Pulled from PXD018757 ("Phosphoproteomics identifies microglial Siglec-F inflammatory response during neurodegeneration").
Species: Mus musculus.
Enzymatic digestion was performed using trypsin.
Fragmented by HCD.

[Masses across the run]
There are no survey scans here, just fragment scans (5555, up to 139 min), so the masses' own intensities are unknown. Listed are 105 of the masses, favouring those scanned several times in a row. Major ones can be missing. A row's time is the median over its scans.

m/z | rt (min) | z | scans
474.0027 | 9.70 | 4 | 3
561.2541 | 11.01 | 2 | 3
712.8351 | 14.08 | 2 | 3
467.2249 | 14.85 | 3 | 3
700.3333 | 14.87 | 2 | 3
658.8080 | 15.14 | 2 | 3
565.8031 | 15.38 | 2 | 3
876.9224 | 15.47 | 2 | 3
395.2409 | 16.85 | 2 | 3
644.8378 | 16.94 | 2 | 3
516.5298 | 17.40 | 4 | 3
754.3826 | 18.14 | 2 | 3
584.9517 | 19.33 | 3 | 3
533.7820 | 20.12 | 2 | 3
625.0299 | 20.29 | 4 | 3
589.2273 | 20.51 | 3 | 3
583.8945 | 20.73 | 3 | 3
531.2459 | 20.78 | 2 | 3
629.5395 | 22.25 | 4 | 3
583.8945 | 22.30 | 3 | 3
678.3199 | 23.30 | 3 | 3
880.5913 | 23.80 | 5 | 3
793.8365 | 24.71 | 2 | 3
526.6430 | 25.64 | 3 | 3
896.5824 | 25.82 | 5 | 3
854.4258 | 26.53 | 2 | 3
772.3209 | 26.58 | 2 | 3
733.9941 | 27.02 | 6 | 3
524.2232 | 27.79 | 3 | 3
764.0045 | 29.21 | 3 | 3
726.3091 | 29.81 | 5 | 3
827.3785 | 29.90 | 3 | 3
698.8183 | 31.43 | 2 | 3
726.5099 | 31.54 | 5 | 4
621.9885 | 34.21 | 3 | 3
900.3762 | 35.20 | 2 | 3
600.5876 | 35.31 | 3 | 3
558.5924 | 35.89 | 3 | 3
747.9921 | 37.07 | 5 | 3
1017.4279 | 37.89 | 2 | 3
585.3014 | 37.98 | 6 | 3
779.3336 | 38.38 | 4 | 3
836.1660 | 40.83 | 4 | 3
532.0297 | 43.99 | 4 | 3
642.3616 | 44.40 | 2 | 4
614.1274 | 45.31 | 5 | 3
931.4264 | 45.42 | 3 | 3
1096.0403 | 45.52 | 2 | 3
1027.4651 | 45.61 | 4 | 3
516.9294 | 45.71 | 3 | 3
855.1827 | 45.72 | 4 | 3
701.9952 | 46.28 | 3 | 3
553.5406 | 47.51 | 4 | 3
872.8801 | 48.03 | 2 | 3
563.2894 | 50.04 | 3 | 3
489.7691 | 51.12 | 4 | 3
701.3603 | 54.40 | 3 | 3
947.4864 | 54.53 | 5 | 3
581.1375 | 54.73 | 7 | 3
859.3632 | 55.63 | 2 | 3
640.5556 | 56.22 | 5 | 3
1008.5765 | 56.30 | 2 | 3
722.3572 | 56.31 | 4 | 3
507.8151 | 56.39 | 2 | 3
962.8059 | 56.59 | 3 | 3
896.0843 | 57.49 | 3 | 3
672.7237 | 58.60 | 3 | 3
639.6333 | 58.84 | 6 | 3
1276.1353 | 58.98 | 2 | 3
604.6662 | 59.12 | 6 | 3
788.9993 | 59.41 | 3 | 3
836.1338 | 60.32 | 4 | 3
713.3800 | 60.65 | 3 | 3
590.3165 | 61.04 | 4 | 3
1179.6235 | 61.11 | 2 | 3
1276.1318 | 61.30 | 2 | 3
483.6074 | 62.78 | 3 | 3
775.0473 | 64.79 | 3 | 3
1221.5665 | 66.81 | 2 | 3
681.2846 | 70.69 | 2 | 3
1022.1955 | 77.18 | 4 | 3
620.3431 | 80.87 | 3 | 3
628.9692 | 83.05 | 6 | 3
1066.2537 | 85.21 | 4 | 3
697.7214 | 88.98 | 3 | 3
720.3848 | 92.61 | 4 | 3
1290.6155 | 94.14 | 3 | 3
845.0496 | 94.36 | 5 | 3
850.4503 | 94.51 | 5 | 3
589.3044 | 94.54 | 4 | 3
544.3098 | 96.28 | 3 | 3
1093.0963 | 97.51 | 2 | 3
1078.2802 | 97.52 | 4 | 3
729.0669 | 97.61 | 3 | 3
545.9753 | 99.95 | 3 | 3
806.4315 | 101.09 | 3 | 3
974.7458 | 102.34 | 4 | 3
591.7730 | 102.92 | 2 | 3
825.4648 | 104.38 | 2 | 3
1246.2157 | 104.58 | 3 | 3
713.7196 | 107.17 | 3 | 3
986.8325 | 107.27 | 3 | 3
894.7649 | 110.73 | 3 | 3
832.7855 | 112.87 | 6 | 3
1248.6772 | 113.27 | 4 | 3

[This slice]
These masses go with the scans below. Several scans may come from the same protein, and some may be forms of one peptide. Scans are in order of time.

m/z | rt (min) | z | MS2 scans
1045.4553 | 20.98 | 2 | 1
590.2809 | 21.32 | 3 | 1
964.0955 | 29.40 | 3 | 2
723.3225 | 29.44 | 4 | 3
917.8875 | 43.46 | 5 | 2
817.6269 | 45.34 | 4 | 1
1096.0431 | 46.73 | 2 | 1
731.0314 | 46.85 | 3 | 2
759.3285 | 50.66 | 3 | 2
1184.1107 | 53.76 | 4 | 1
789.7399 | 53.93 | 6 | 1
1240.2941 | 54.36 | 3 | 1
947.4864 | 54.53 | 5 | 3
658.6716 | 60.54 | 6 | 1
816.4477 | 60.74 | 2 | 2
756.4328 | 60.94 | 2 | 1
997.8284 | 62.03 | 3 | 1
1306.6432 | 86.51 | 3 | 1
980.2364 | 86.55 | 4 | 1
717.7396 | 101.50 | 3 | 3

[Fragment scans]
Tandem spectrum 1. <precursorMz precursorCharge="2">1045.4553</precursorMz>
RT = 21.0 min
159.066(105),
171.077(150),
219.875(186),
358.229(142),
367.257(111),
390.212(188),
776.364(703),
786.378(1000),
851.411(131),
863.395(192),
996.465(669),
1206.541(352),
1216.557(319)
Putative peptide: [TMT6plex]-QSSEDSPYT[Phospho]PPSDSQR
Match probability: 90%
Annotated peaks:
358.23 → b(1)
390.21 → y(3)
776.36 → b(5)
786.38 → y(7)
863.40 → b(6)
996.47 → prec-H3PO4^2+
1206.54 → b(9)-H3PO4
1216.56 → y(11)-H3PO4

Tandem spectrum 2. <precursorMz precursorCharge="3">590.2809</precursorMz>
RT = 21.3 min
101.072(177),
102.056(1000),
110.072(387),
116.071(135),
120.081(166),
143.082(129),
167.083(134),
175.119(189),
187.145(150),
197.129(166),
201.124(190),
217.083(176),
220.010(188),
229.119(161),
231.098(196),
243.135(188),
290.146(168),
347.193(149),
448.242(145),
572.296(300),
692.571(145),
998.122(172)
Putative peptide: unknown

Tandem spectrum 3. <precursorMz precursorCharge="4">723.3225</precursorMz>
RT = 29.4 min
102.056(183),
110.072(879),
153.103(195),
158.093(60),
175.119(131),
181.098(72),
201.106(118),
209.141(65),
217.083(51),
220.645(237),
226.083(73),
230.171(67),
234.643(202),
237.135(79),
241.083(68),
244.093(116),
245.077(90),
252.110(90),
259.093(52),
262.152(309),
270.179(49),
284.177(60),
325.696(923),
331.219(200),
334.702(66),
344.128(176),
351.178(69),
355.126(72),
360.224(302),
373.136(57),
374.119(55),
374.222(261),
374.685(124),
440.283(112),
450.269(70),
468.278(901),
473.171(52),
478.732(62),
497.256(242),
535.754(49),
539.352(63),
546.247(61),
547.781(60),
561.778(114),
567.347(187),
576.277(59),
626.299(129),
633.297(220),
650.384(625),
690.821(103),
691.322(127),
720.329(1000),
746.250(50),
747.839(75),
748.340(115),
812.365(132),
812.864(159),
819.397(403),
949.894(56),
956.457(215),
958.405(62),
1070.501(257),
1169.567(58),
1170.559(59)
Putative peptide: [TMT6plex]-THVT[Phospho]PMDEEENEVNHVSGGQESR
Match probability: 99%
Annotated peaks:
102.06 → immonium E
110.07 → immonium H
158.09 → y(1)-NH3
175.12 → y(1)
209.14 → internal HV-CO
217.08 → internal ES
226.08 → internal EN-H2O
230.17 → cleaved tag
234.64 → b(2)^2+
237.14 → internal HV
241.08 → internal EE-H2O
244.09 → internal EN
245.08 → internal DE
252.11 → internal NH
259.09 → internal EE
262.15 → y(2)
284.18 → b(3)^2+
325.70 → b(4)-H3PO4^2+
331.22 → b(1)
344.13 → internal PMD
351.18 → internal VNH
355.13 → internal EEN-H2O
373.14 → internal EEN
374.12 → internal DEE
374.22 → b(5)-H3PO4^2+
374.69 → b(4)^2+
440.28 → a(2)
450.27 → b(2)-H2O
468.28 → b(2)
473.17 → internal PMDE
478.73 → y(9)^2+
497.26 → b(7)-H3PO4^2+
535.75 → y(10)^2+
539.35 → a(3)
546.25 → b(7)^2+
561.78 → b(8)-H3PO4^2+
567.35 → b(3)
576.28 → y(5)
626.30 → b(9)-H3PO4^2+
633.30 → y(6)
650.38 → b(4)-H3PO4
690.82 → b(10)-H3PO4^2+
691.32 → b(10)-H3PO4^2+ iso1
720.33 → y(7)
747.84 → b(11)-H3PO4^2+
748.34 → b(11)-H3PO4^2+ iso1
812.37 → b(12)-H3PO4^2+
812.86 → b(12)-H3PO4^2+ iso1
819.40 → y(8)
956.46 → y(9)
1070.50 → y(10)
1169.57 → y(11)

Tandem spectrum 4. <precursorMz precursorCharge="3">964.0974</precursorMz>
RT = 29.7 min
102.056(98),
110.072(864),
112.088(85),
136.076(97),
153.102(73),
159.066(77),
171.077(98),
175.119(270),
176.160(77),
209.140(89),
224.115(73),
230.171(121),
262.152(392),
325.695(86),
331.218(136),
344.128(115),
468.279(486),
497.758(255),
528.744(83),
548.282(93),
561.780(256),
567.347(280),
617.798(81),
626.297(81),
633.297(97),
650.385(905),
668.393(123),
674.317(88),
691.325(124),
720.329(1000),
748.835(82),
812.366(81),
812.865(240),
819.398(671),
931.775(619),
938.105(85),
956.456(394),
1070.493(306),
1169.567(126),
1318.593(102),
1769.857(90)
Same neutral mass as scan 3, at another charge and at about the same time. The peaks in common include scan 3's y(1), y(2), y(6), y(7), y(8), y(9), y(10) and y(11).
Putative peptide: [TMT6plex]-THVT[Phospho]PMDEEENEVNHVSGGQESR
Match probability: 99%
Annotated peaks:
102.06 → immonium E
110.07 → immonium H
112.09 → immonium R-NH3
175.12 → y(1)
230.17 → cleaved tag
262.15 → y(2)
325.70 → b(4)-H3PO4^2+
331.22 → b(1)
344.13 → internal PMD
468.28 → b(2)
561.78 → b(8)-H3PO4^2+
567.35 → b(3)
626.30 → b(9)-H3PO4^2+
633.30 → y(6)
650.39 → b(4)-H3PO4
720.33 → y(7)
812.37 → b(12)-H3PO4^2+
819.40 → y(8)
956.46 → y(9)
1070.49 → y(10)
1169.57 → y(11)

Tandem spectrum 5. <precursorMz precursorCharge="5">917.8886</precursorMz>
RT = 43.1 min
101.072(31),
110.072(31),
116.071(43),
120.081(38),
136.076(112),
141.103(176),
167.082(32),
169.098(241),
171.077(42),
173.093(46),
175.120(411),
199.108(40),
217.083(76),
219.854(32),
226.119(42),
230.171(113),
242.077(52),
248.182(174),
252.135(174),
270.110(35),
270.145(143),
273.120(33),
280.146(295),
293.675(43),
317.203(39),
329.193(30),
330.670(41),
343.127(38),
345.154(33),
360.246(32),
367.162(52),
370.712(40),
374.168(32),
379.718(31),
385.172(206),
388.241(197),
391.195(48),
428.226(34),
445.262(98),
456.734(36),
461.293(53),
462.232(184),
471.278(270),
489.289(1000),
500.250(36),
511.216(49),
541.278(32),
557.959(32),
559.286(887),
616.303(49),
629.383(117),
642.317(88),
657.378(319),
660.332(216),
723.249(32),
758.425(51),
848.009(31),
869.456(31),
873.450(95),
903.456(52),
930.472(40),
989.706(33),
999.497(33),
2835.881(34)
Putative peptide: unassigned

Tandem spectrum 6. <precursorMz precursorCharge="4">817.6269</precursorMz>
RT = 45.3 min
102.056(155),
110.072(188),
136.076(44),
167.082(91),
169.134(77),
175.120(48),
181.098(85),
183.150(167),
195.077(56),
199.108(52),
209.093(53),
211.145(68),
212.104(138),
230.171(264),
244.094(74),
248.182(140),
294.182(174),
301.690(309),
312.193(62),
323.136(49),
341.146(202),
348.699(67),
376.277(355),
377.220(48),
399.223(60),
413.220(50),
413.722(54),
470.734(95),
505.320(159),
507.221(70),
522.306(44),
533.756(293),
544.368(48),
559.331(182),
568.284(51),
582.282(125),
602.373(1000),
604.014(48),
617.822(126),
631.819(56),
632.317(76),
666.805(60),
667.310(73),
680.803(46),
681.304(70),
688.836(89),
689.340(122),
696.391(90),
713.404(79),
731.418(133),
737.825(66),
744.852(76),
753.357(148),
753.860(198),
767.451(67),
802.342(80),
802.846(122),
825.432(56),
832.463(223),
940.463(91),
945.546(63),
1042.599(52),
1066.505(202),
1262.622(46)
Putative peptide: [TMT6plex]-IT[Phospho]N[Deamidated]HEDGSPVNEPNET[Phospho]TPLTEPEK[TMT6plex]
Match probability: 90%
Annotated peaks:
102.06 → immonium E
110.07 → immonium H
181.10 → internal TP-H2O
183.15 → internal PL-CO
199.11 → internal TP
211.15 → internal PL
212.10 → internal PN
230.17 → cleaved tag
244.09 → internal NE
294.18 → internal TPL-H2O
301.69 → y(3)^2+
312.19 → internal TPL
323.14 → internal NEP-H2O
341.15 → internal NEP
376.28 → y(1)
505.32 → y(2)
533.76 → b(8)-H3PO4^2+
582.28 → b(9)-H3PO4^2+
602.37 → y(3)
631.82 → b(10)-H3PO4^2+
632.32 → b(10)-H3PO4^2+ iso1
680.80 → b(10)^2+
681.30 → b(10)^2+ iso1
688.84 → b(11)-H3PO4^2+
689.34 → b(11)-H3PO4^2+ iso1
713.40 → y(4)-H2O
731.42 → y(4)
737.83 → b(11)^2+
753.36 → b(12)-H3PO4^2+
753.86 → b(12)-H3PO4^2+ iso1
802.34 → b(12)^2+
802.85 → b(12)^2+ iso1
832.46 → y(5)
945.55 → y(6)
1042.60 → y(7)
1066.51 → b(8)-H3PO4
1262.62 → b(10)-H3PO4

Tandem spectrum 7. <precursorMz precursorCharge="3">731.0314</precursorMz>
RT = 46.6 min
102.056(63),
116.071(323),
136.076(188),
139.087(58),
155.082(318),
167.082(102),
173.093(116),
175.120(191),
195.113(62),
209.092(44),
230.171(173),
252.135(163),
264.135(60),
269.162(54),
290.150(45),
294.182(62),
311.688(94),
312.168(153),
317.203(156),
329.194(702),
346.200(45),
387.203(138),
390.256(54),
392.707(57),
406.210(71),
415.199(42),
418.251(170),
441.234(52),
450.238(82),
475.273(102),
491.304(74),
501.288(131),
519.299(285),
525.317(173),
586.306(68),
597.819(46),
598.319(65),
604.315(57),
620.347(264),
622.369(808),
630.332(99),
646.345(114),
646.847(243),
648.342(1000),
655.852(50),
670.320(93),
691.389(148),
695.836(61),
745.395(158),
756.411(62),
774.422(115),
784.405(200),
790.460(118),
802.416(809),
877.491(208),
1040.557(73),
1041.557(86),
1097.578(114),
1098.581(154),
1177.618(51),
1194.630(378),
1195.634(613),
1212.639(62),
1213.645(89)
Putative peptide: [TMT6plex]-STTEPGPPGYSVS[Phospho]PPVPGR
Match probability: 99%
Annotated peaks:
102.06 → immonium E
136.08 → immonium Y
155.08 → internal PG
175.12 → y(1)
195.11 → internal PP
230.17 → cleaved tag
252.14 → internal PGP
294.18 → internal PPV
311.69 → y(6)^2+
312.17 → y(3)-NH3
317.20 → b(1)
329.19 → y(3)
346.20 → y(7)-H3PO4^2+
390.26 → a(2)
406.21 → internal PGPPG
415.20 → internal PPGY
418.25 → b(2)
491.30 → a(3)
501.29 → b(3)-H2O
519.30 → b(3)
525.32 → y(5)
597.82 → y(12)-H3PO4^2+
598.32 → y(12)-H3PO4^2+ iso1
620.35 → a(4)
622.37 → y(6)
630.33 → b(4)-H2O
646.35 → y(13)-H3PO4^2+
648.34 → b(4)
691.39 → y(7)-H3PO4
745.40 → b(5)
774.42 → a(6)
784.41 → b(6)-H2O
790.46 → y(8)-H3PO4
802.42 → b(6)
877.49 → y(9)-H3PO4
1040.56 → y(10)-H3PO4
1041.56 → y(10)-H3PO4 iso1
1097.58 → y(11)-H3PO4
1098.58 → y(11)-H3PO4 iso1
1194.63 → y(12)-H3PO4

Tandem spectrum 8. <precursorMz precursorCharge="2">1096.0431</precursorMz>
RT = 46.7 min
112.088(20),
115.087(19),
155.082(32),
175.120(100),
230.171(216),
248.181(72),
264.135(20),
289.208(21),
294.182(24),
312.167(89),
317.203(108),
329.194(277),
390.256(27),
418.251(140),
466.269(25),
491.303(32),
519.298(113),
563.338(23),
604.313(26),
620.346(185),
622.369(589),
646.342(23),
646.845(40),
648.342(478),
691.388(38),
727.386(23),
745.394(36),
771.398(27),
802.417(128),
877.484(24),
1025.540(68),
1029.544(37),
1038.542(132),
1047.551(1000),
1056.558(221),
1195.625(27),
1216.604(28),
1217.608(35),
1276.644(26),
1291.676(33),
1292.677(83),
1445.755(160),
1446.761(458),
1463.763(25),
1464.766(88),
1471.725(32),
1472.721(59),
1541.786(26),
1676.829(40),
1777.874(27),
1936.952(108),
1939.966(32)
Same neutral mass as scan 7, at another charge and at about the same time. Shared peaks include that scan's b(2), b(3), b(4), b(5), b(6), y(1), y(3) and y(6).
Putative peptide: [TMT6plex]-STTEPGPPGYSVS[Phospho]PPVPGR
Match probability: 95%
Next best: [TMT6plex]-STTEPGPPGYS[Phospho]VSPPVPGR, probability 5%
Same sequence; the site is what is uncertain.
Annotated peaks, taking the likeliest candidate:
112.09 → immonium R-NH3
155.08 → internal PG
175.12 → y(1)
230.17 → cleaved tag
289.21 → a(1)
294.18 → internal PPV
312.17 → y(3)-NH3
317.20 → b(1)
329.19 → y(3)
390.26 → a(2)
418.25 → b(2)
491.30 → a(3)
519.30 → b(3)
620.35 → a(4)
622.37 → y(6)
646.34 → y(13)-H3PO4^2+
648.34 → b(4)
691.39 → y(7)-H3PO4
727.39 → b(5)-H2O
745.39 → b(5)
802.42 → b(6)
877.48 → y(9)-H3PO4
1216.60 → b(10)
1217.61 → b(10) iso1
1291.68 → y(13)-H3PO4
1445.76 → y(15)-H3PO4
1471.73 → b(13)-H3PO4

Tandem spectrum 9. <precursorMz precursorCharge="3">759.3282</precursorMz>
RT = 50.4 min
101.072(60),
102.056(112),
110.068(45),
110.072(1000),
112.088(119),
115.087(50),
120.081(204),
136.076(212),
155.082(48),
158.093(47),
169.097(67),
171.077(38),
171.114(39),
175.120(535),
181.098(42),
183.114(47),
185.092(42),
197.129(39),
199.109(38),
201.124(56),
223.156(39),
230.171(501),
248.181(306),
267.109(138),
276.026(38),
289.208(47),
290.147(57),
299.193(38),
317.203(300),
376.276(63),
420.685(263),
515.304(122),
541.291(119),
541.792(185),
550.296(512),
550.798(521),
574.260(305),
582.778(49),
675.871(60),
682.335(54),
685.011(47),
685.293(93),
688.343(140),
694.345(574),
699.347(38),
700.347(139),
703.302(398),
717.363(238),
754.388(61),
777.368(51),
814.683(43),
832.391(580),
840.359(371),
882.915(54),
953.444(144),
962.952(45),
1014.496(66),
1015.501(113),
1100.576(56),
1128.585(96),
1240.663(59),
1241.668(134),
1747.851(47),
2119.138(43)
Putative peptide: [TMT6plex]-SPTSDDIS[Phospho]LLHES[Phospho]QSDR
Match probability: 50%
Next best: [TMT6plex]-SPTSDDIS[Phospho]LLHESQS[Phospho]DR, probability 45%
Same sequence; the site is what is uncertain.
Annotated peaks, taking the likeliest candidate:
101.07 → immonium Q
102.06 → immonium E
110.07 → immonium H
112.09 → immonium R-NH3
158.09 → y(1)-NH3
171.11 → internal PT-CO
175.12 → y(1)
181.10 → internal PT-H2O
199.11 → internal PT
230.17 → cleaved tag
267.11 → internal HE
289.21 → a(1)
290.15 → y(2)
317.20 → b(1)
420.69 → y(7)-H3PO4^2+
515.30 → b(3)
574.26 → y(5)-H3PO4
699.35 → b(5)-H2O
703.30 → y(6)-H3PO4
717.36 → b(5)
832.39 → b(6)
840.36 → y(7)-H3PO4
953.44 → y(8)-H3PO4
1014.50 → b(8)-H3PO4
1240.66 → b(10)-H3PO4

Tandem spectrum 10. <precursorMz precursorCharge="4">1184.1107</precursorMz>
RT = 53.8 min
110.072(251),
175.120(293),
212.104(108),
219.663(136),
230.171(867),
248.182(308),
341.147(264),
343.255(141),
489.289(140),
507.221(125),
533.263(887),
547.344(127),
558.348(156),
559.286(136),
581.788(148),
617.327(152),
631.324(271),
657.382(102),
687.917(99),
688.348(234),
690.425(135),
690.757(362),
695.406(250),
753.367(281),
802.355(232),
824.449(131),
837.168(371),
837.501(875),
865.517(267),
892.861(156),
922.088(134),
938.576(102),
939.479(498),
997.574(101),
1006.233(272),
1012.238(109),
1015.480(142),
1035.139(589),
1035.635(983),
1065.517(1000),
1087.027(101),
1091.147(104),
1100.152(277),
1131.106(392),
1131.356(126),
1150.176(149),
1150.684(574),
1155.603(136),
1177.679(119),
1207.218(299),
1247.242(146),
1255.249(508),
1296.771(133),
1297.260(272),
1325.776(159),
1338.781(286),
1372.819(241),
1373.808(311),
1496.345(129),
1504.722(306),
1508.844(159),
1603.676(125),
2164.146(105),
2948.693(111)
Putative peptide: [TMT6plex]-ITNHEDGS[Phospho]PVNEPNETT[Phospho]PLTEPEK[TMT6plex]LPLK[TMT6plex]EENGK[TMT6plex]
Match probability: 95%
Annotated peaks:
110.07 → immonium H
212.10 → internal PN
230.17 → cleaved tag
341.15 → internal NEP
343.26 → b(1)
533.26 → b(8)-H3PO4^2+
547.34 → y(3)
558.35 → b(3)
581.79 → b(9)-H3PO4^2+
631.32 → b(10)-H3PO4^2+
688.35 → b(11)-H3PO4^2+
690.43 → y(12)^3+
695.41 → b(4)
824.45 → b(5)
837.17 → y(16)^3+
837.50 → y(16)^3+ iso1
922.09 → y(10)^2+
939.48 → b(6)
1035.14 → y(12)^2+
1035.64 → y(12)^2+ iso1
1065.52 → b(8)-H3PO4
1091.15 → y(13)-NH3^2+
1150.18 → y(14)^2+
1255.25 → y(16)^2+
1296.77 → y(17)-H3PO4^2+
1372.82 → y(8)
1504.72 → b(12)-H3PO4

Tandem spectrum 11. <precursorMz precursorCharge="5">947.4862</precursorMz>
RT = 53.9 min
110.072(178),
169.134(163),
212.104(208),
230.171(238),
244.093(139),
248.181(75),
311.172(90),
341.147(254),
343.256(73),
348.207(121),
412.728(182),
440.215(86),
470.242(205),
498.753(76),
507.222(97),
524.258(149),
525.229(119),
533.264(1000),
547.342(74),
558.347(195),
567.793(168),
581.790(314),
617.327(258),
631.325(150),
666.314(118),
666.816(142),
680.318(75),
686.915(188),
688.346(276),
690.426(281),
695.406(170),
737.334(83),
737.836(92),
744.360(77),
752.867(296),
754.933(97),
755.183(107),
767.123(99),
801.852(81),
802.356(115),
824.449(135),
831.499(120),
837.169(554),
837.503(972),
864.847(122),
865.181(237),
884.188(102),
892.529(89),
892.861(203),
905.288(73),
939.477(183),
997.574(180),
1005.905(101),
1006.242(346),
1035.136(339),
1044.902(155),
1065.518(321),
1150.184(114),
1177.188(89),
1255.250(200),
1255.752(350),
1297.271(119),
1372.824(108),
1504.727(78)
The same neutral mass as scan 10, in a different charge state and at about the same time. Recurring here: scan 10's b(6), y(3), y(8), y(12)^2+, y(12)^3+, y(14)^2+, y(16)^2+ and y(16)^3+.
Putative peptide: [TMT6plex]-ITNHEDGS[Phospho]PVNEPNETT[Phospho]PLTEPEK[TMT6plex]LPLK[TMT6plex]EENGK[TMT6plex]
Match probability: 85%
Next best: [TMT6plex]-ITNHEDGS[Phospho]PVNEPNET[Phospho]TPLTEPEK[TMT6plex]LPLK[TMT6plex]EENGK[TMT6plex], probability 15%
Same sequence; the site is what is uncertain.
Annotated peaks, taking the likeliest candidate:
110.07 → immonium H
212.10 → internal PN
230.17 → cleaved tag
244.09 → internal NE
311.17 → internal PVN
341.15 → internal NEP
343.26 → b(1)
348.21 → b(4)^2+
412.73 → b(5)^2+
440.22 → internal PVNE
470.24 → b(6)^2+
498.75 → b(7)^2+
533.26 → b(8)-H3PO4^2+
547.34 → y(3)
558.35 → b(3)
581.79 → b(9)-H3PO4^2+
631.33 → b(10)-H3PO4^2+
680.32 → b(10)^2+
686.92 → y(8)^2+
688.35 → b(11)-H3PO4^2+
690.43 → y(12)^3+
695.41 → b(4)
737.33 → b(11)^2+
737.84 → b(11)^2+ iso1
752.87 → b(12)-H3PO4^2+
767.12 → y(14)^3+
801.85 → b(12)^2+
802.36 → b(12)^2+ iso1
824.45 → b(5)
837.17 → y(16)^3+
837.50 → y(16)^3+ iso1
939.48 → b(6)
1035.14 → y(12)^2+
1065.52 → b(8)-H3PO4
1150.18 → y(14)^2+
1255.25 → y(16)^2+
1255.75 → y(16)^2+ iso1
1372.82 → y(8)
1504.73 → b(12)-H3PO4

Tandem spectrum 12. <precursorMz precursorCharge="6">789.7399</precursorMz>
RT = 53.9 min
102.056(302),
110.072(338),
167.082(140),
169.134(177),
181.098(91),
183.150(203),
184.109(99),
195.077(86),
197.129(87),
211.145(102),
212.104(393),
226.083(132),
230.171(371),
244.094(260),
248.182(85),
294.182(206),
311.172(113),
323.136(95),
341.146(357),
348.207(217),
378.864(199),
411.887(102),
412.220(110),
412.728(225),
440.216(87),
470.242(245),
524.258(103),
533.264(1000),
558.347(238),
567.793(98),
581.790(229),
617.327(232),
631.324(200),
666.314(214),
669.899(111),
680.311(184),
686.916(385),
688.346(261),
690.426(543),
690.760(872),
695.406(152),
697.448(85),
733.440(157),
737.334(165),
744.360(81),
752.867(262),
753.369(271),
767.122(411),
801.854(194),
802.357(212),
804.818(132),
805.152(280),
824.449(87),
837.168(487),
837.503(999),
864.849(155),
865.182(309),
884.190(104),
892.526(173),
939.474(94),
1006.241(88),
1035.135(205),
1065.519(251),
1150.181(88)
Same neutral mass as scan 11, in a different charge state and at about the same time. The peaks in common include that scan's b(11)^2+, b(12)^2+, y(8)^2+, y(12)^2+, y(12)^3+, y(14)^2+, y(14)^3+ and y(16)^3+.
Putative peptide: [TMT6plex]-ITNHEDGS[Phospho]PVNEPNETT[Phospho]PLTEPEK[TMT6plex]LPLK[TMT6plex]EENGK[TMT6plex]
Match probability: 65%
Next best: [TMT6plex]-ITNHEDGS[Phospho]PVNEPNET[Phospho]TPLTEPEK[TMT6plex]LPLK[TMT6plex]EENGK[TMT6plex], probability 20%
Same sequence; the site is what is uncertain.
Annotated peaks, taking the likeliest candidate:
102.06 → immonium E
110.07 → immonium H
169.13 → internal PV-CO
183.15 → internal PL-CO
184.11 → internal PN-CO
197.13 → internal PV
211.15 → internal PL
212.10 → internal PN
226.08 → internal NE-H2O
230.17 → cleaved tag
244.09 → internal NE
311.17 → internal PVN
323.14 → internal NEP-H2O
341.15 → internal NEP
348.21 → b(4)^2+
412.73 → b(5)^2+
440.22 → internal PVNE
470.24 → b(6)^2+
533.26 → b(8)-H3PO4^2+
558.35 → b(3)
581.79 → b(9)-H3PO4^2+
631.32 → b(10)-H3PO4^2+
680.31 → b(10)^2+
686.92 → y(8)^2+
688.35 → b(11)-H3PO4^2+
690.43 → y(12)^3+
690.76 → y(12)^3+ iso1
695.41 → b(4)
697.45 → internal PEK[TMT6plex]L
733.44 → y(13)^3+
737.33 → b(11)^2+
752.87 → b(12)-H3PO4^2+
753.37 → b(12)-H3PO4^2+ iso1
767.12 → y(14)^3+
801.85 → b(12)^2+
802.36 → b(12)^2+ iso1
804.82 → y(15)^3+
805.15 → y(15)^3+ iso1
824.45 → b(5)
837.17 → y(16)^3+
837.50 → y(16)^3+ iso1
939.47 → b(6)
1035.14 → y(12)^2+
1065.52 → b(8)-H3PO4
1150.18 → y(14)^2+

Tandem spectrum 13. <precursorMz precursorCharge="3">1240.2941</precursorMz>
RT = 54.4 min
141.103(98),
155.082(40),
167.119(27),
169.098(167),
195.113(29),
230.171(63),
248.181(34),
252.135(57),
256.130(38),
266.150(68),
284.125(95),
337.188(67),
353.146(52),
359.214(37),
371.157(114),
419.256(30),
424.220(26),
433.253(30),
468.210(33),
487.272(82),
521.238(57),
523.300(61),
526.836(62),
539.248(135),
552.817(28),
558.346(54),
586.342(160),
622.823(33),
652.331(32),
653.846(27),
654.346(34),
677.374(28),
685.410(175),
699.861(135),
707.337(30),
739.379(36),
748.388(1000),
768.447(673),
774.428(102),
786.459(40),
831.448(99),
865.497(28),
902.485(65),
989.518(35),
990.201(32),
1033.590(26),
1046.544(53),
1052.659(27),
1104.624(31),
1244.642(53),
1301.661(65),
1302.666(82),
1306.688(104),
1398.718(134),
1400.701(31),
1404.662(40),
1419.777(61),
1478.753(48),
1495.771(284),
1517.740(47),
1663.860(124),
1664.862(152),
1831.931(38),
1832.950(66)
Putative peptide: [TMT6plex]-EQVVT[Phospho]PPAASDIPADSPAPAPPGPTGSAGPPGPPGPR
Match probability: 95%
Annotated peaks:
141.10 → internal PA-CO
155.08 → internal PG
167.12 → internal PP-CO
169.10 → internal PA
195.11 → internal PP
230.17 → cleaved tag
252.14 → internal PPG
256.13 → internal SPA
266.15 → internal PPA
284.13 → internal PAD
337.19 → internal PPAA
359.21 → b(1)
371.16 → internal PADS
424.22 → internal PPAAS
468.21 → internal PADSP
487.27 → b(2)
523.30 → y(5)
539.25 → internal PPAASD
558.35 → a(3)
586.34 → b(3)
622.82 → y(14)^2+
677.37 → y(7)
685.41 → b(4)
699.86 → y(16)^2+
739.38 → y(17)-H2O^2+
748.39 → y(17)^2+
768.45 → b(5)-H3PO4
774.43 → y(8)
831.45 → y(9)
865.50 → b(6)-H3PO4
902.49 → y(10)
989.52 → y(11)
1033.59 → b(8)-H3PO4
1046.54 → y(12)
1104.62 → b(9)-H3PO4
1244.64 → y(14)
1301.66 → y(15)
1302.67 → y(15) iso1
1306.69 → b(11)-H3PO4
1398.72 → y(16)
1404.66 → b(11)
1419.78 → b(12)-H3PO4
1478.75 → y(17)-NH3
1495.77 → y(17)
1517.74 → b(12)
1663.86 → y(19)
1664.86 → y(19) iso1

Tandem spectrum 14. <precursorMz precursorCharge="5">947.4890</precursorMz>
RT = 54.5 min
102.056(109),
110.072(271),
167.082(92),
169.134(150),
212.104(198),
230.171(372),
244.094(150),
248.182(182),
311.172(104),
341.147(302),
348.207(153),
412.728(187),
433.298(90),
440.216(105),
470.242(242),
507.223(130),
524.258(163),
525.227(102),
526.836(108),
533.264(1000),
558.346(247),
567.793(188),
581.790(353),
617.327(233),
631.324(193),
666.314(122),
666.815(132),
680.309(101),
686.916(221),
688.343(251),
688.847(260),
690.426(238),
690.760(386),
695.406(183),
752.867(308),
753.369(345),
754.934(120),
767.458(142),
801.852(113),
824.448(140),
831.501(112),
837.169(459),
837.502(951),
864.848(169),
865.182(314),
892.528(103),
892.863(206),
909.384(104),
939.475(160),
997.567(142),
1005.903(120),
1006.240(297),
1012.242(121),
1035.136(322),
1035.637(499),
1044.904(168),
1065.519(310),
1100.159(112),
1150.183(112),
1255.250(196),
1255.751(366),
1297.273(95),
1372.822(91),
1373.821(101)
The same neutral mass as scan 10, at another charge. The peaks in common include scan 10's b(5), b(6), y(8), y(12)^2+, y(12)^3+, y(14)^2+, y(16)^2+ and y(16)^3+.
Putative peptide: [TMT6plex]-ITNHEDGS[Phospho]PVNEPNETT[Phospho]PLTEPEK[TMT6plex]LPLK[TMT6plex]EENGK[TMT6plex]
Match probability: 75%
Next best: [TMT6plex]-ITNHEDGS[Phospho]PVNEPNET[Phospho]TPLTEPEK[TMT6plex]LPLK[TMT6plex]EENGK[TMT6plex], probability 15%
Same sequence; the site is what is uncertain.
Annotated peaks, taking the likeliest candidate:
102.06 → immonium E
110.07 → immonium H
212.10 → internal PN
230.17 → cleaved tag
244.09 → internal NE
311.17 → internal PVN
341.15 → internal NEP
348.21 → b(4)^2+
412.73 → b(5)^2+
433.30 → y(2)
440.22 → internal PVNE
470.24 → b(6)^2+
533.26 → b(8)-H3PO4^2+
558.35 → b(3)
581.79 → b(9)-H3PO4^2+
631.32 → b(10)-H3PO4^2+
680.31 → b(10)^2+
686.92 → y(8)^2+
688.34 → b(11)-H3PO4^2+
688.85 → b(11)-H3PO4^2+ iso1
690.43 → y(12)^3+
690.76 → y(12)^3+ iso1
695.41 → b(4)
752.87 → b(12)-H3PO4^2+
753.37 → b(12)-H3PO4^2+ iso1
801.85 → b(12)^2+
824.45 → b(5)
837.17 → y(16)^3+
837.50 → y(16)^3+ iso1
939.48 → b(6)
1035.14 → y(12)^2+
1035.64 → y(12)^2+ iso1
1065.52 → b(8)-H3PO4
1150.18 → y(14)^2+
1255.25 → y(16)^2+
1255.75 → y(16)^2+ iso1
1372.82 → y(8)
1373.82 → y(8) iso1

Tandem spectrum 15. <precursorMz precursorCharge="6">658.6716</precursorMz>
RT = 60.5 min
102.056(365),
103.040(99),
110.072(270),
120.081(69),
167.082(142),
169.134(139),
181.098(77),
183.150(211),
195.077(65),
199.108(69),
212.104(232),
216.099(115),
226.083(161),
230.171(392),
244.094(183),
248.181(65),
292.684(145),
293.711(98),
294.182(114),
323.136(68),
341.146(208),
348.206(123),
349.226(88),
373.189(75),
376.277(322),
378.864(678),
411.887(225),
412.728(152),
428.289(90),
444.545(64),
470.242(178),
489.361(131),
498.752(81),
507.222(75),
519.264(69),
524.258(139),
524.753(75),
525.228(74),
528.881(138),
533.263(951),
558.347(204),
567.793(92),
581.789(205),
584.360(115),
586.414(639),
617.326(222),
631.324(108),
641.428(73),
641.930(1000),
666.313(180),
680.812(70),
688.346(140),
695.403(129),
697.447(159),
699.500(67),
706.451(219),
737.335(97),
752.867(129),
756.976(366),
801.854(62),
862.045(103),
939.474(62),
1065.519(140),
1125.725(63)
Compared with scan 11, this peptide measures about 786.41 Da lighter. Recurring here: that scan's b(4), b(4)^2+, b(5)^2+, b(6), b(6)^2+, b(7)^2+, b(11)^2+ and b(12)^2+. Shifted by that mass, divided by the ion's charge: scan 11's y(8) to 586.41 (y(3) here), y(8)^2+ to 293.71 (y(3)^2+ here), y(12)^2+ to 641.93 (y(7)^2+ here), y(12)^3+ to 428.29 (y(7)^3+ here), y(14)^2+ to 756.98 (y(9)^2+ here).
Putative peptide: [TMT6plex]-ITNHEDGS[Phospho]PVNEPNETT[Phospho]PLTEPEK[TMT6plex]LPLK[TMT6plex]
Match probability: 75%
Next best: [TMT6plex]-ITNHEDGS[Phospho]PVNEPNET[Phospho]TPLTEPEK[TMT6plex]LPLK[TMT6plex], probability 20%
Same sequence; the site is what is uncertain.
Annotated peaks, taking the likeliest candidate:
102.06 → immonium E
110.07 → immonium H
212.10 → internal PN
216.10 → internal TN
226.08 → internal NE-H2O
230.17 → cleaved tag
244.09 → internal NE
293.71 → y(3)^2+
323.14 → internal NEP-H2O
341.15 → internal NEP
348.21 → b(4)^2+
376.28 → y(1)
412.73 → b(5)^2+
428.29 → y(7)^3+
470.24 → b(6)^2+
489.36 → y(2)
498.75 → b(7)^2+
528.88 → y(5)^2+
533.26 → b(8)-H3PO4^2+
558.35 → b(3)
581.79 → b(9)-H3PO4^2+
584.36 → internal PEK[TMT6plex]
586.41 → y(3)
631.32 → b(10)-H3PO4^2+
641.93 → y(7)^2+
688.35 → b(11)-H3PO4^2+
695.40 → b(4)
697.45 → y(8)-H2O^2+
699.50 → y(4)
706.45 → y(8)^2+
737.34 → b(11)^2+
752.87 → b(12)-H3PO4^2+
756.98 → y(9)^2+
801.85 → b(12)^2+
862.05 → y(11)^2+
939.47 → b(6)
1065.52 → b(8)-H3PO4

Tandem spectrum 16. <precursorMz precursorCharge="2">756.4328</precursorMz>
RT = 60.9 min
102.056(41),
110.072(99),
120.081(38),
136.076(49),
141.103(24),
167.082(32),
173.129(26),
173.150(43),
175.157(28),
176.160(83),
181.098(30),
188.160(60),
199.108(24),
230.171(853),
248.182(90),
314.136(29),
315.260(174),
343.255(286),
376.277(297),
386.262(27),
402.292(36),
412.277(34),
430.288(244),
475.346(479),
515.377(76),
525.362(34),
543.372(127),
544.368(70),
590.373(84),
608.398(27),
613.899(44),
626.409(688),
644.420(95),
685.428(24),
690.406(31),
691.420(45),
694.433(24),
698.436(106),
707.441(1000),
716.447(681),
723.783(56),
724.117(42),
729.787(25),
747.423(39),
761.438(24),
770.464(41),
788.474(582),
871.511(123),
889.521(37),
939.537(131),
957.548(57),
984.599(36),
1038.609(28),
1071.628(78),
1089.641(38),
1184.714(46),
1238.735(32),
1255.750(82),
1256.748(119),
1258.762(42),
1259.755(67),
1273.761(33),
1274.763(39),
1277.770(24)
Putative peptide: [TMT6plex]-LSLT[Phospho]PTDVK[TMT6plex]
Match probability: 99%
Annotated peaks:
181.10 → internal PT-H2O
199.11 → internal PT
230.17 → cleaved tag
314.14 → internal PTD
315.26 → a(1)
343.26 → b(1)
376.28 → y(1)
402.29 → a(2)
412.28 → b(2)-H2O
430.29 → b(2)
475.35 → y(2)
515.38 → a(3)
525.36 → b(3)-H2O
543.37 → b(3)
590.37 → y(3)
626.41 → b(4)-H3PO4
691.42 → y(4)
707.44 → prec-H3PO4^2+
747.42 → prec-H2O^2+
770.46 → y(5)-H2O
788.47 → y(5)
871.51 → y(6)-H3PO4
939.54 → b(7)-H3PO4
984.60 → y(7)-H3PO4
1038.61 → b(8)-H3PO4
1071.63 → y(8)-H3PO4

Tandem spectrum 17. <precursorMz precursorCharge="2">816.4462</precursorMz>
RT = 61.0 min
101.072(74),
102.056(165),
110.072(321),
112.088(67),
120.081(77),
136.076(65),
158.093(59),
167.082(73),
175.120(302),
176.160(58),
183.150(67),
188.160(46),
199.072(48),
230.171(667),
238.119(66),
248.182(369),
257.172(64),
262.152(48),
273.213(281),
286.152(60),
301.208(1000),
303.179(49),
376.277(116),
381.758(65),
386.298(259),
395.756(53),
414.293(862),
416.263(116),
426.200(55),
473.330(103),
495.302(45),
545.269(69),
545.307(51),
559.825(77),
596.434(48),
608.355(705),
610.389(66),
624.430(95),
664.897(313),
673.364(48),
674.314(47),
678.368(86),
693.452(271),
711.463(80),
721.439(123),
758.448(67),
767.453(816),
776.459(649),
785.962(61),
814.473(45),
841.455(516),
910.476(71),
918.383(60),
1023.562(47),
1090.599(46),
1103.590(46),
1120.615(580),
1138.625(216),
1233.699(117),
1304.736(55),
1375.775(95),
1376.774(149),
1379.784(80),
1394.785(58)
Putative peptide: [TMT6plex]-ALPLS[Phospho]PAQELQR
Match probability: 99%
Annotated peaks:
101.07 → immonium Q
102.06 → immonium E
112.09 → immonium R-NH3
158.09 → y(1)-NH3
175.12 → y(1)
230.17 → cleaved tag
273.21 → a(1)
286.15 → y(2)-NH3
301.21 → b(1)
303.18 → y(2)
386.30 → a(2)
414.29 → b(2)
416.26 → y(3)
426.20 → internal PAQE
545.31 → y(4)
596.43 → a(4)
624.43 → b(4)
673.36 → y(5)
693.45 → b(5)-H3PO4
767.45 → prec-H3PO4^2+
841.46 → y(7)
910.48 → y(8)-H3PO4
1023.56 → y(9)-H3PO4
1120.62 → y(10)-H3PO4
1233.70 → y(11)-H3PO4

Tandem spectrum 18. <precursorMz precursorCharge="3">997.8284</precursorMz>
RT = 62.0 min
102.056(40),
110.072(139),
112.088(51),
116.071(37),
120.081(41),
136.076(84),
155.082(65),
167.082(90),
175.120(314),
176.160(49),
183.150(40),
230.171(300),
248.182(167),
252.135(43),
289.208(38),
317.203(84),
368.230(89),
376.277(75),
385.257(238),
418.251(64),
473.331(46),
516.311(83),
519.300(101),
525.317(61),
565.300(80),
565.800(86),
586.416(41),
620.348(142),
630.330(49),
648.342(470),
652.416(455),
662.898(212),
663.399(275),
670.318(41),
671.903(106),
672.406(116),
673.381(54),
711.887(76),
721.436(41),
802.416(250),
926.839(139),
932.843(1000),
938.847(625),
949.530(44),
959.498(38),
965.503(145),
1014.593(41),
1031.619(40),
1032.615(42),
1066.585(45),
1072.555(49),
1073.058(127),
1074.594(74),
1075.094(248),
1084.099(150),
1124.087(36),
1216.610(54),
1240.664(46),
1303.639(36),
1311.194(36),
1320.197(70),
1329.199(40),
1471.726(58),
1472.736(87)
Compared with scan 7, this peptide measures about 800.39 Da heavier. Shared peaks include scan 7's b(1), b(2), b(3), b(4), b(6) and y(1). Moved by the same mass, divided by the ion's charge: that scan's y(6)^2+ to 711.89 (y(13)^2+ here).
Putative peptide: [TMT6plex]-STTEPGPPGYSVS[Phospho]PPVPGRS[Phospho]PGLPIR
Match probability: 98%
Annotated peaks:
102.06 → immonium E
112.09 → immonium R-NH3
136.08 → immonium Y
175.12 → y(1)
230.17 → cleaved tag
252.14 → internal PGP
289.21 → a(1)
317.20 → b(1)
368.23 → y(3)-NH3
385.26 → y(3)
418.25 → b(2)
516.31 → y(10)-H3PO4^2+
519.30 → b(3)
565.30 → y(10)^2+
565.80 → y(10)^2+ iso1
620.35 → a(4)
630.33 → b(4)-H2O
648.34 → b(4)
652.42 → y(6)
662.90 → y(13)-H3PO4^2+
663.40 → y(13)-H3PO4^2+ iso1
711.89 → y(13)^2+
721.44 → y(7)-H3PO4
802.42 → b(6)
1031.62 → y(10)-H3PO4
1032.62 → y(10)-H3PO4 iso1
1216.61 → b(10)
1303.64 → b(11)
1471.73 → b(13)-H3PO4
1472.74 → b(13)-H3PO4 iso1

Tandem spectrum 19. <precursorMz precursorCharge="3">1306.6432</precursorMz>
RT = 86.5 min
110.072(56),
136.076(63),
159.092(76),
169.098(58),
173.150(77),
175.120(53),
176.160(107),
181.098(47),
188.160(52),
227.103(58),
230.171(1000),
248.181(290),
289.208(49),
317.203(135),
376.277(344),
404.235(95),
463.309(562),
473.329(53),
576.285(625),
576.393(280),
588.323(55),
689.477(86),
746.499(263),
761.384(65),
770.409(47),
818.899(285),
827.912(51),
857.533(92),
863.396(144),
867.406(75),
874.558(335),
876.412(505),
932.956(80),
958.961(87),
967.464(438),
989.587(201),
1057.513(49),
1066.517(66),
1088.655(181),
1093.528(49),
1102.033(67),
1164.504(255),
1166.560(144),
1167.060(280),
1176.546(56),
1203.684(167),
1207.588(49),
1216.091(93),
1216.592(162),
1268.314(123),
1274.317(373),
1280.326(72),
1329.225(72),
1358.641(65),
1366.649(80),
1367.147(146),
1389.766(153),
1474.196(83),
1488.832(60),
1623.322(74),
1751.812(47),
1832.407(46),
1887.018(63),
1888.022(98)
Putative peptide: [TMT6plex]-SSGDGTEWDK[TMT6plex]DDLS[Phospho]PTAEVWDVDQGLISK[TMT6plex]
Match probability: 99%
Annotated peaks:
159.09 → immonium W
230.17 → cleaved tag
289.21 → a(1)
317.20 → b(1)
376.28 → y(1)
404.24 → b(2)
463.31 → y(2)
576.29 → b(4)
576.39 → y(3)
588.32 → internal DK[TMT6plex]D
689.48 → y(4)
746.50 → y(5)
761.38 → b(10)^2+
818.90 → b(11)^2+
857.53 → y(6)-NH3
863.40 → b(7)
867.41 → b(12)-H2O^2+
874.56 → y(6)
876.41 → b(12)^2+
932.96 → b(13)^2+
967.46 → b(14)-H3PO4^2+
989.59 → y(7)
1066.52 → b(16)-H3PO4^2+
1088.66 → y(8)
1102.03 → b(17)-H3PO4^2+
1164.50 → b(9)
1166.56 → b(18)-H3PO4^2+
1167.06 → b(18)-H3PO4^2+ iso1
1203.68 → y(9)
1216.09 → b(19)-H3PO4^2+
1216.59 → b(19)-H3PO4^2+ iso1
1366.65 → b(21)-H3PO4^2+
1367.15 → b(21)-H3PO4^2+ iso1
1389.77 → y(10)
1488.83 → y(11)
1751.81 → b(12)
1887.02 → y(15)
1888.02 → y(15) iso1

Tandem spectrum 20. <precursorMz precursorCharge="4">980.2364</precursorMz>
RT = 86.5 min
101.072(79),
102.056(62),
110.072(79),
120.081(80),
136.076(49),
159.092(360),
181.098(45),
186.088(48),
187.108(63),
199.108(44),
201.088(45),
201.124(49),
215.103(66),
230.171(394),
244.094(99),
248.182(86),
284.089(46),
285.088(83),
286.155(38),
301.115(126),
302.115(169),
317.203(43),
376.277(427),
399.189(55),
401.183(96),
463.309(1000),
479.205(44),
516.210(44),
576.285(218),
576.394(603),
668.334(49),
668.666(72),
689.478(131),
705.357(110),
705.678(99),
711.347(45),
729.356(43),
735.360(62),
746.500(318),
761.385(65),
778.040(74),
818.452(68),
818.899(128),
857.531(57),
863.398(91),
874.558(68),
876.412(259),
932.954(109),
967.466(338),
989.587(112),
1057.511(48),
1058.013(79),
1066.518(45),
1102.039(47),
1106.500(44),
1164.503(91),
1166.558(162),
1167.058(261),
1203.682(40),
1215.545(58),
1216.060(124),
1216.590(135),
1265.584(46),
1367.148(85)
The same neutral mass as scan 19, at another charge and at about the same time. The peaks in common include scan 19's y(1), y(2), y(3), y(4), y(5), y(6), y(7) and y(9).
Putative peptide: [TMT6plex]-SSGDGTEWDK[TMT6plex]DDLS[Phospho]PTAEVWDVDQGLISK[TMT6plex]
Match probability: 98%
Annotated peaks:
101.07 → immonium Q
102.06 → immonium E
159.09 → immonium W
181.10 → internal PT-H2O
186.09 → internal QG
187.11 → internal DV-CO
199.11 → internal PT
201.09 → internal AE
201.12 → internal IS
215.10 → internal DV
230.17 → cleaved tag
244.09 → internal DQ
286.16 → internal VW
301.12 → internal DQG
302.12 → internal WD
317.20 → b(1)
376.28 → y(1)
399.19 → internal PTAE
401.18 → internal VWD
463.31 → y(2)
516.21 → internal WDVD
576.29 → b(4)
576.39 → y(3)
689.48 → y(4)
746.50 → y(5)
761.39 → b(10)^2+
818.90 → b(11)^2+
857.53 → y(6)-NH3
863.40 → b(7)
874.56 → y(6)
876.41 → b(12)^2+
932.95 → b(13)^2+
967.47 → b(14)-H3PO4^2+
989.59 → y(7)
1066.52 → b(16)-H3PO4^2+
1102.04 → b(17)-H3PO4^2+
1106.50 → b(16)-H2O^2+
1164.50 → b(9)
1166.56 → b(18)-H3PO4^2+
1167.06 → b(18)-H3PO4^2+ iso1
1203.68 → y(9)
1215.55 → b(18)^2+

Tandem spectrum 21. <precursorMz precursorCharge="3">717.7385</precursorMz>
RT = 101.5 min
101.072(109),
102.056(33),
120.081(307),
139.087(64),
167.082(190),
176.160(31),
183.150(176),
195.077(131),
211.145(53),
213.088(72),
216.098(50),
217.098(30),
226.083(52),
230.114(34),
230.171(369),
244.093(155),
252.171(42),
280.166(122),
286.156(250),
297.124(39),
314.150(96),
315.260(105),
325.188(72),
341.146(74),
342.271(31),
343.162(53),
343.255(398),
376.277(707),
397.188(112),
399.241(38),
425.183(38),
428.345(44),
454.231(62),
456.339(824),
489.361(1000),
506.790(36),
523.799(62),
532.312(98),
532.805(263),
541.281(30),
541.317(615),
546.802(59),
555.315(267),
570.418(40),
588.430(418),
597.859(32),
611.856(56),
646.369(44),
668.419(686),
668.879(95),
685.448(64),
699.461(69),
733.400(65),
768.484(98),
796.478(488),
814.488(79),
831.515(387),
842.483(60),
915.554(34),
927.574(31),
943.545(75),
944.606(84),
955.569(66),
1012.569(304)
Putative peptide: [TMT6plex]-ILPDQFS[Phospho]PLNEVLK[TMT6plex]
Match probability: 99%
Annotated peaks:
101.07 → immonium Q
102.06 → immonium E
120.08 → immonium F
183.15 → internal LP-CO
211.15 → internal LP
213.09 → internal PD
216.10 → internal DQ-CO
230.17 → cleaved tag
244.09 → internal DQ
315.26 → a(1)
325.19 → internal PLN
341.15 → internal PDQ
343.16 → internal NEV
343.26 → b(1)
376.28 → y(1)
428.35 → a(2)
454.23 → internal LPDQ
456.34 → b(2)
489.36 → y(2)
570.42 → y(3)-H2O
588.43 → y(3)
668.42 → b(4)
699.46 → y(4)-H2O
768.48 → a(5)
796.48 → b(5)
814.49 → y(5)-NH3
831.52 → y(5)
915.55 → a(6)
927.57 → y(6)-NH3
943.55 → b(6)
944.61 → y(6)
1012.57 → b(7)-H3PO4

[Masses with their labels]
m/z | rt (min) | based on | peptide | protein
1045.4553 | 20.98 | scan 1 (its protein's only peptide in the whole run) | [TMT6plex]-QSSEDSPYT[Phospho]PPSDSQR | Wdr17 (rests on one peptide)
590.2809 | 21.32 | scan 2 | unassigned | -
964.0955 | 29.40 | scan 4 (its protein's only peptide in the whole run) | [TMT6plex]-THVT[Phospho]PMDEEENEVNHVSGGQESR | Wdr48 (rests on one peptide)
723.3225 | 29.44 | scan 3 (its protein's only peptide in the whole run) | [TMT6plex]-THVT[Phospho]PMDEEENEVNHVSGGQESR | Wdr48 (rests on one peptide)
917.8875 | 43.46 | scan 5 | unassigned | -
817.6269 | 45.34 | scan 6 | [TMT6plex]-IT[Phospho]N[Deamidated]HEDGSPVNEPNET[Phospho]TPLTEPEK[TMT6plex] | Ncam2
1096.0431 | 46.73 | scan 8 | [TMT6plex]-STTEPGPPGYSVS[Phospho]PPVPGR (site uncertain) | Hepacam
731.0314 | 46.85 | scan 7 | [TMT6plex]-STTEPGPPGYSVS[Phospho]PPVPGR | Hepacam
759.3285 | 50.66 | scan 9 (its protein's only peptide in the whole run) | [TMT6plex]-SPTSDDIS[Phospho]LLHES[Phospho]QSDR (site uncertain) | Rnf11 (rests on one peptide)
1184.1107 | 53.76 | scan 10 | [TMT6plex]-ITNHEDGS[Phospho]PVNEPNETT[Phospho]PLTEPEK[TMT6plex]LPLK[TMT6plex]EENGK[TMT6plex] | Ncam2
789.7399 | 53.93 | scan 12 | [TMT6plex]-ITNHEDGS[Phospho]PVNEPNETT[Phospho]PLTEPEK[TMT6plex]LPLK[TMT6plex]EENGK[TMT6plex] (site uncertain) | Ncam2
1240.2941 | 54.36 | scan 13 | [TMT6plex]-EQVVT[Phospho]PPAASDIPADSPAPAPPGPTGSAGPPGPPGPR | Sgip1
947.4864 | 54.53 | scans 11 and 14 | [TMT6plex]-ITNHEDGS[Phospho]PVNEPNETT[Phospho]PLTEPEK[TMT6plex]LPLK[TMT6plex]EENGK[TMT6plex] (site uncertain) | Ncam2
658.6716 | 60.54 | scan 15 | [TMT6plex]-ITNHEDGS[Phospho]PVNEPNETT[Phospho]PLTEPEK[TMT6plex]LPLK[TMT6plex] (site uncertain) | Ncam2
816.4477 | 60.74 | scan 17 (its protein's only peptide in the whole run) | [TMT6plex]-ALPLS[Phospho]PAQELQR | Rin1 (rests on one peptide)
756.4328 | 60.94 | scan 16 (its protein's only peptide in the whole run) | [TMT6plex]-LSLT[Phospho]PTDVK[TMT6plex] | Atxn2l (rests on one peptide)
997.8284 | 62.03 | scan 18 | [TMT6plex]-STTEPGPPGYSVS[Phospho]PPVPGRS[Phospho]PGLPIR | Hepacam
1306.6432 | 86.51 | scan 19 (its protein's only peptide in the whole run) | [TMT6plex]-SSGDGTEWDK[TMT6plex]DDLS[Phospho]PTAEVWDVDQGLISK[TMT6plex] | Strn3 (rests on one peptide)
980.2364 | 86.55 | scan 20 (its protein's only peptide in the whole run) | [TMT6plex]-SSGDGTEWDK[TMT6plex]DDLS[Phospho]PTAEVWDVDQGLISK[TMT6plex] | Strn3 (rests on one peptide)
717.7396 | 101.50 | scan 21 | [TMT6plex]-ILPDQFS[Phospho]PLNEVLK[TMT6plex] | Dmxl1

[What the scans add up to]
- Scans 6, 10, 11, 12, 14 and 15: 3 peptides of Neural cell adhesion molecule 2 (Ncam2, O35136). These scans cover residues 779-811 of its 837 residues.
- Scans 7, 8 and 18: 2 peptides of Hepatic and glial cell adhesion molecule (Hepacam, Q640R3). These scans cover residues 333-358 of its 418 residues.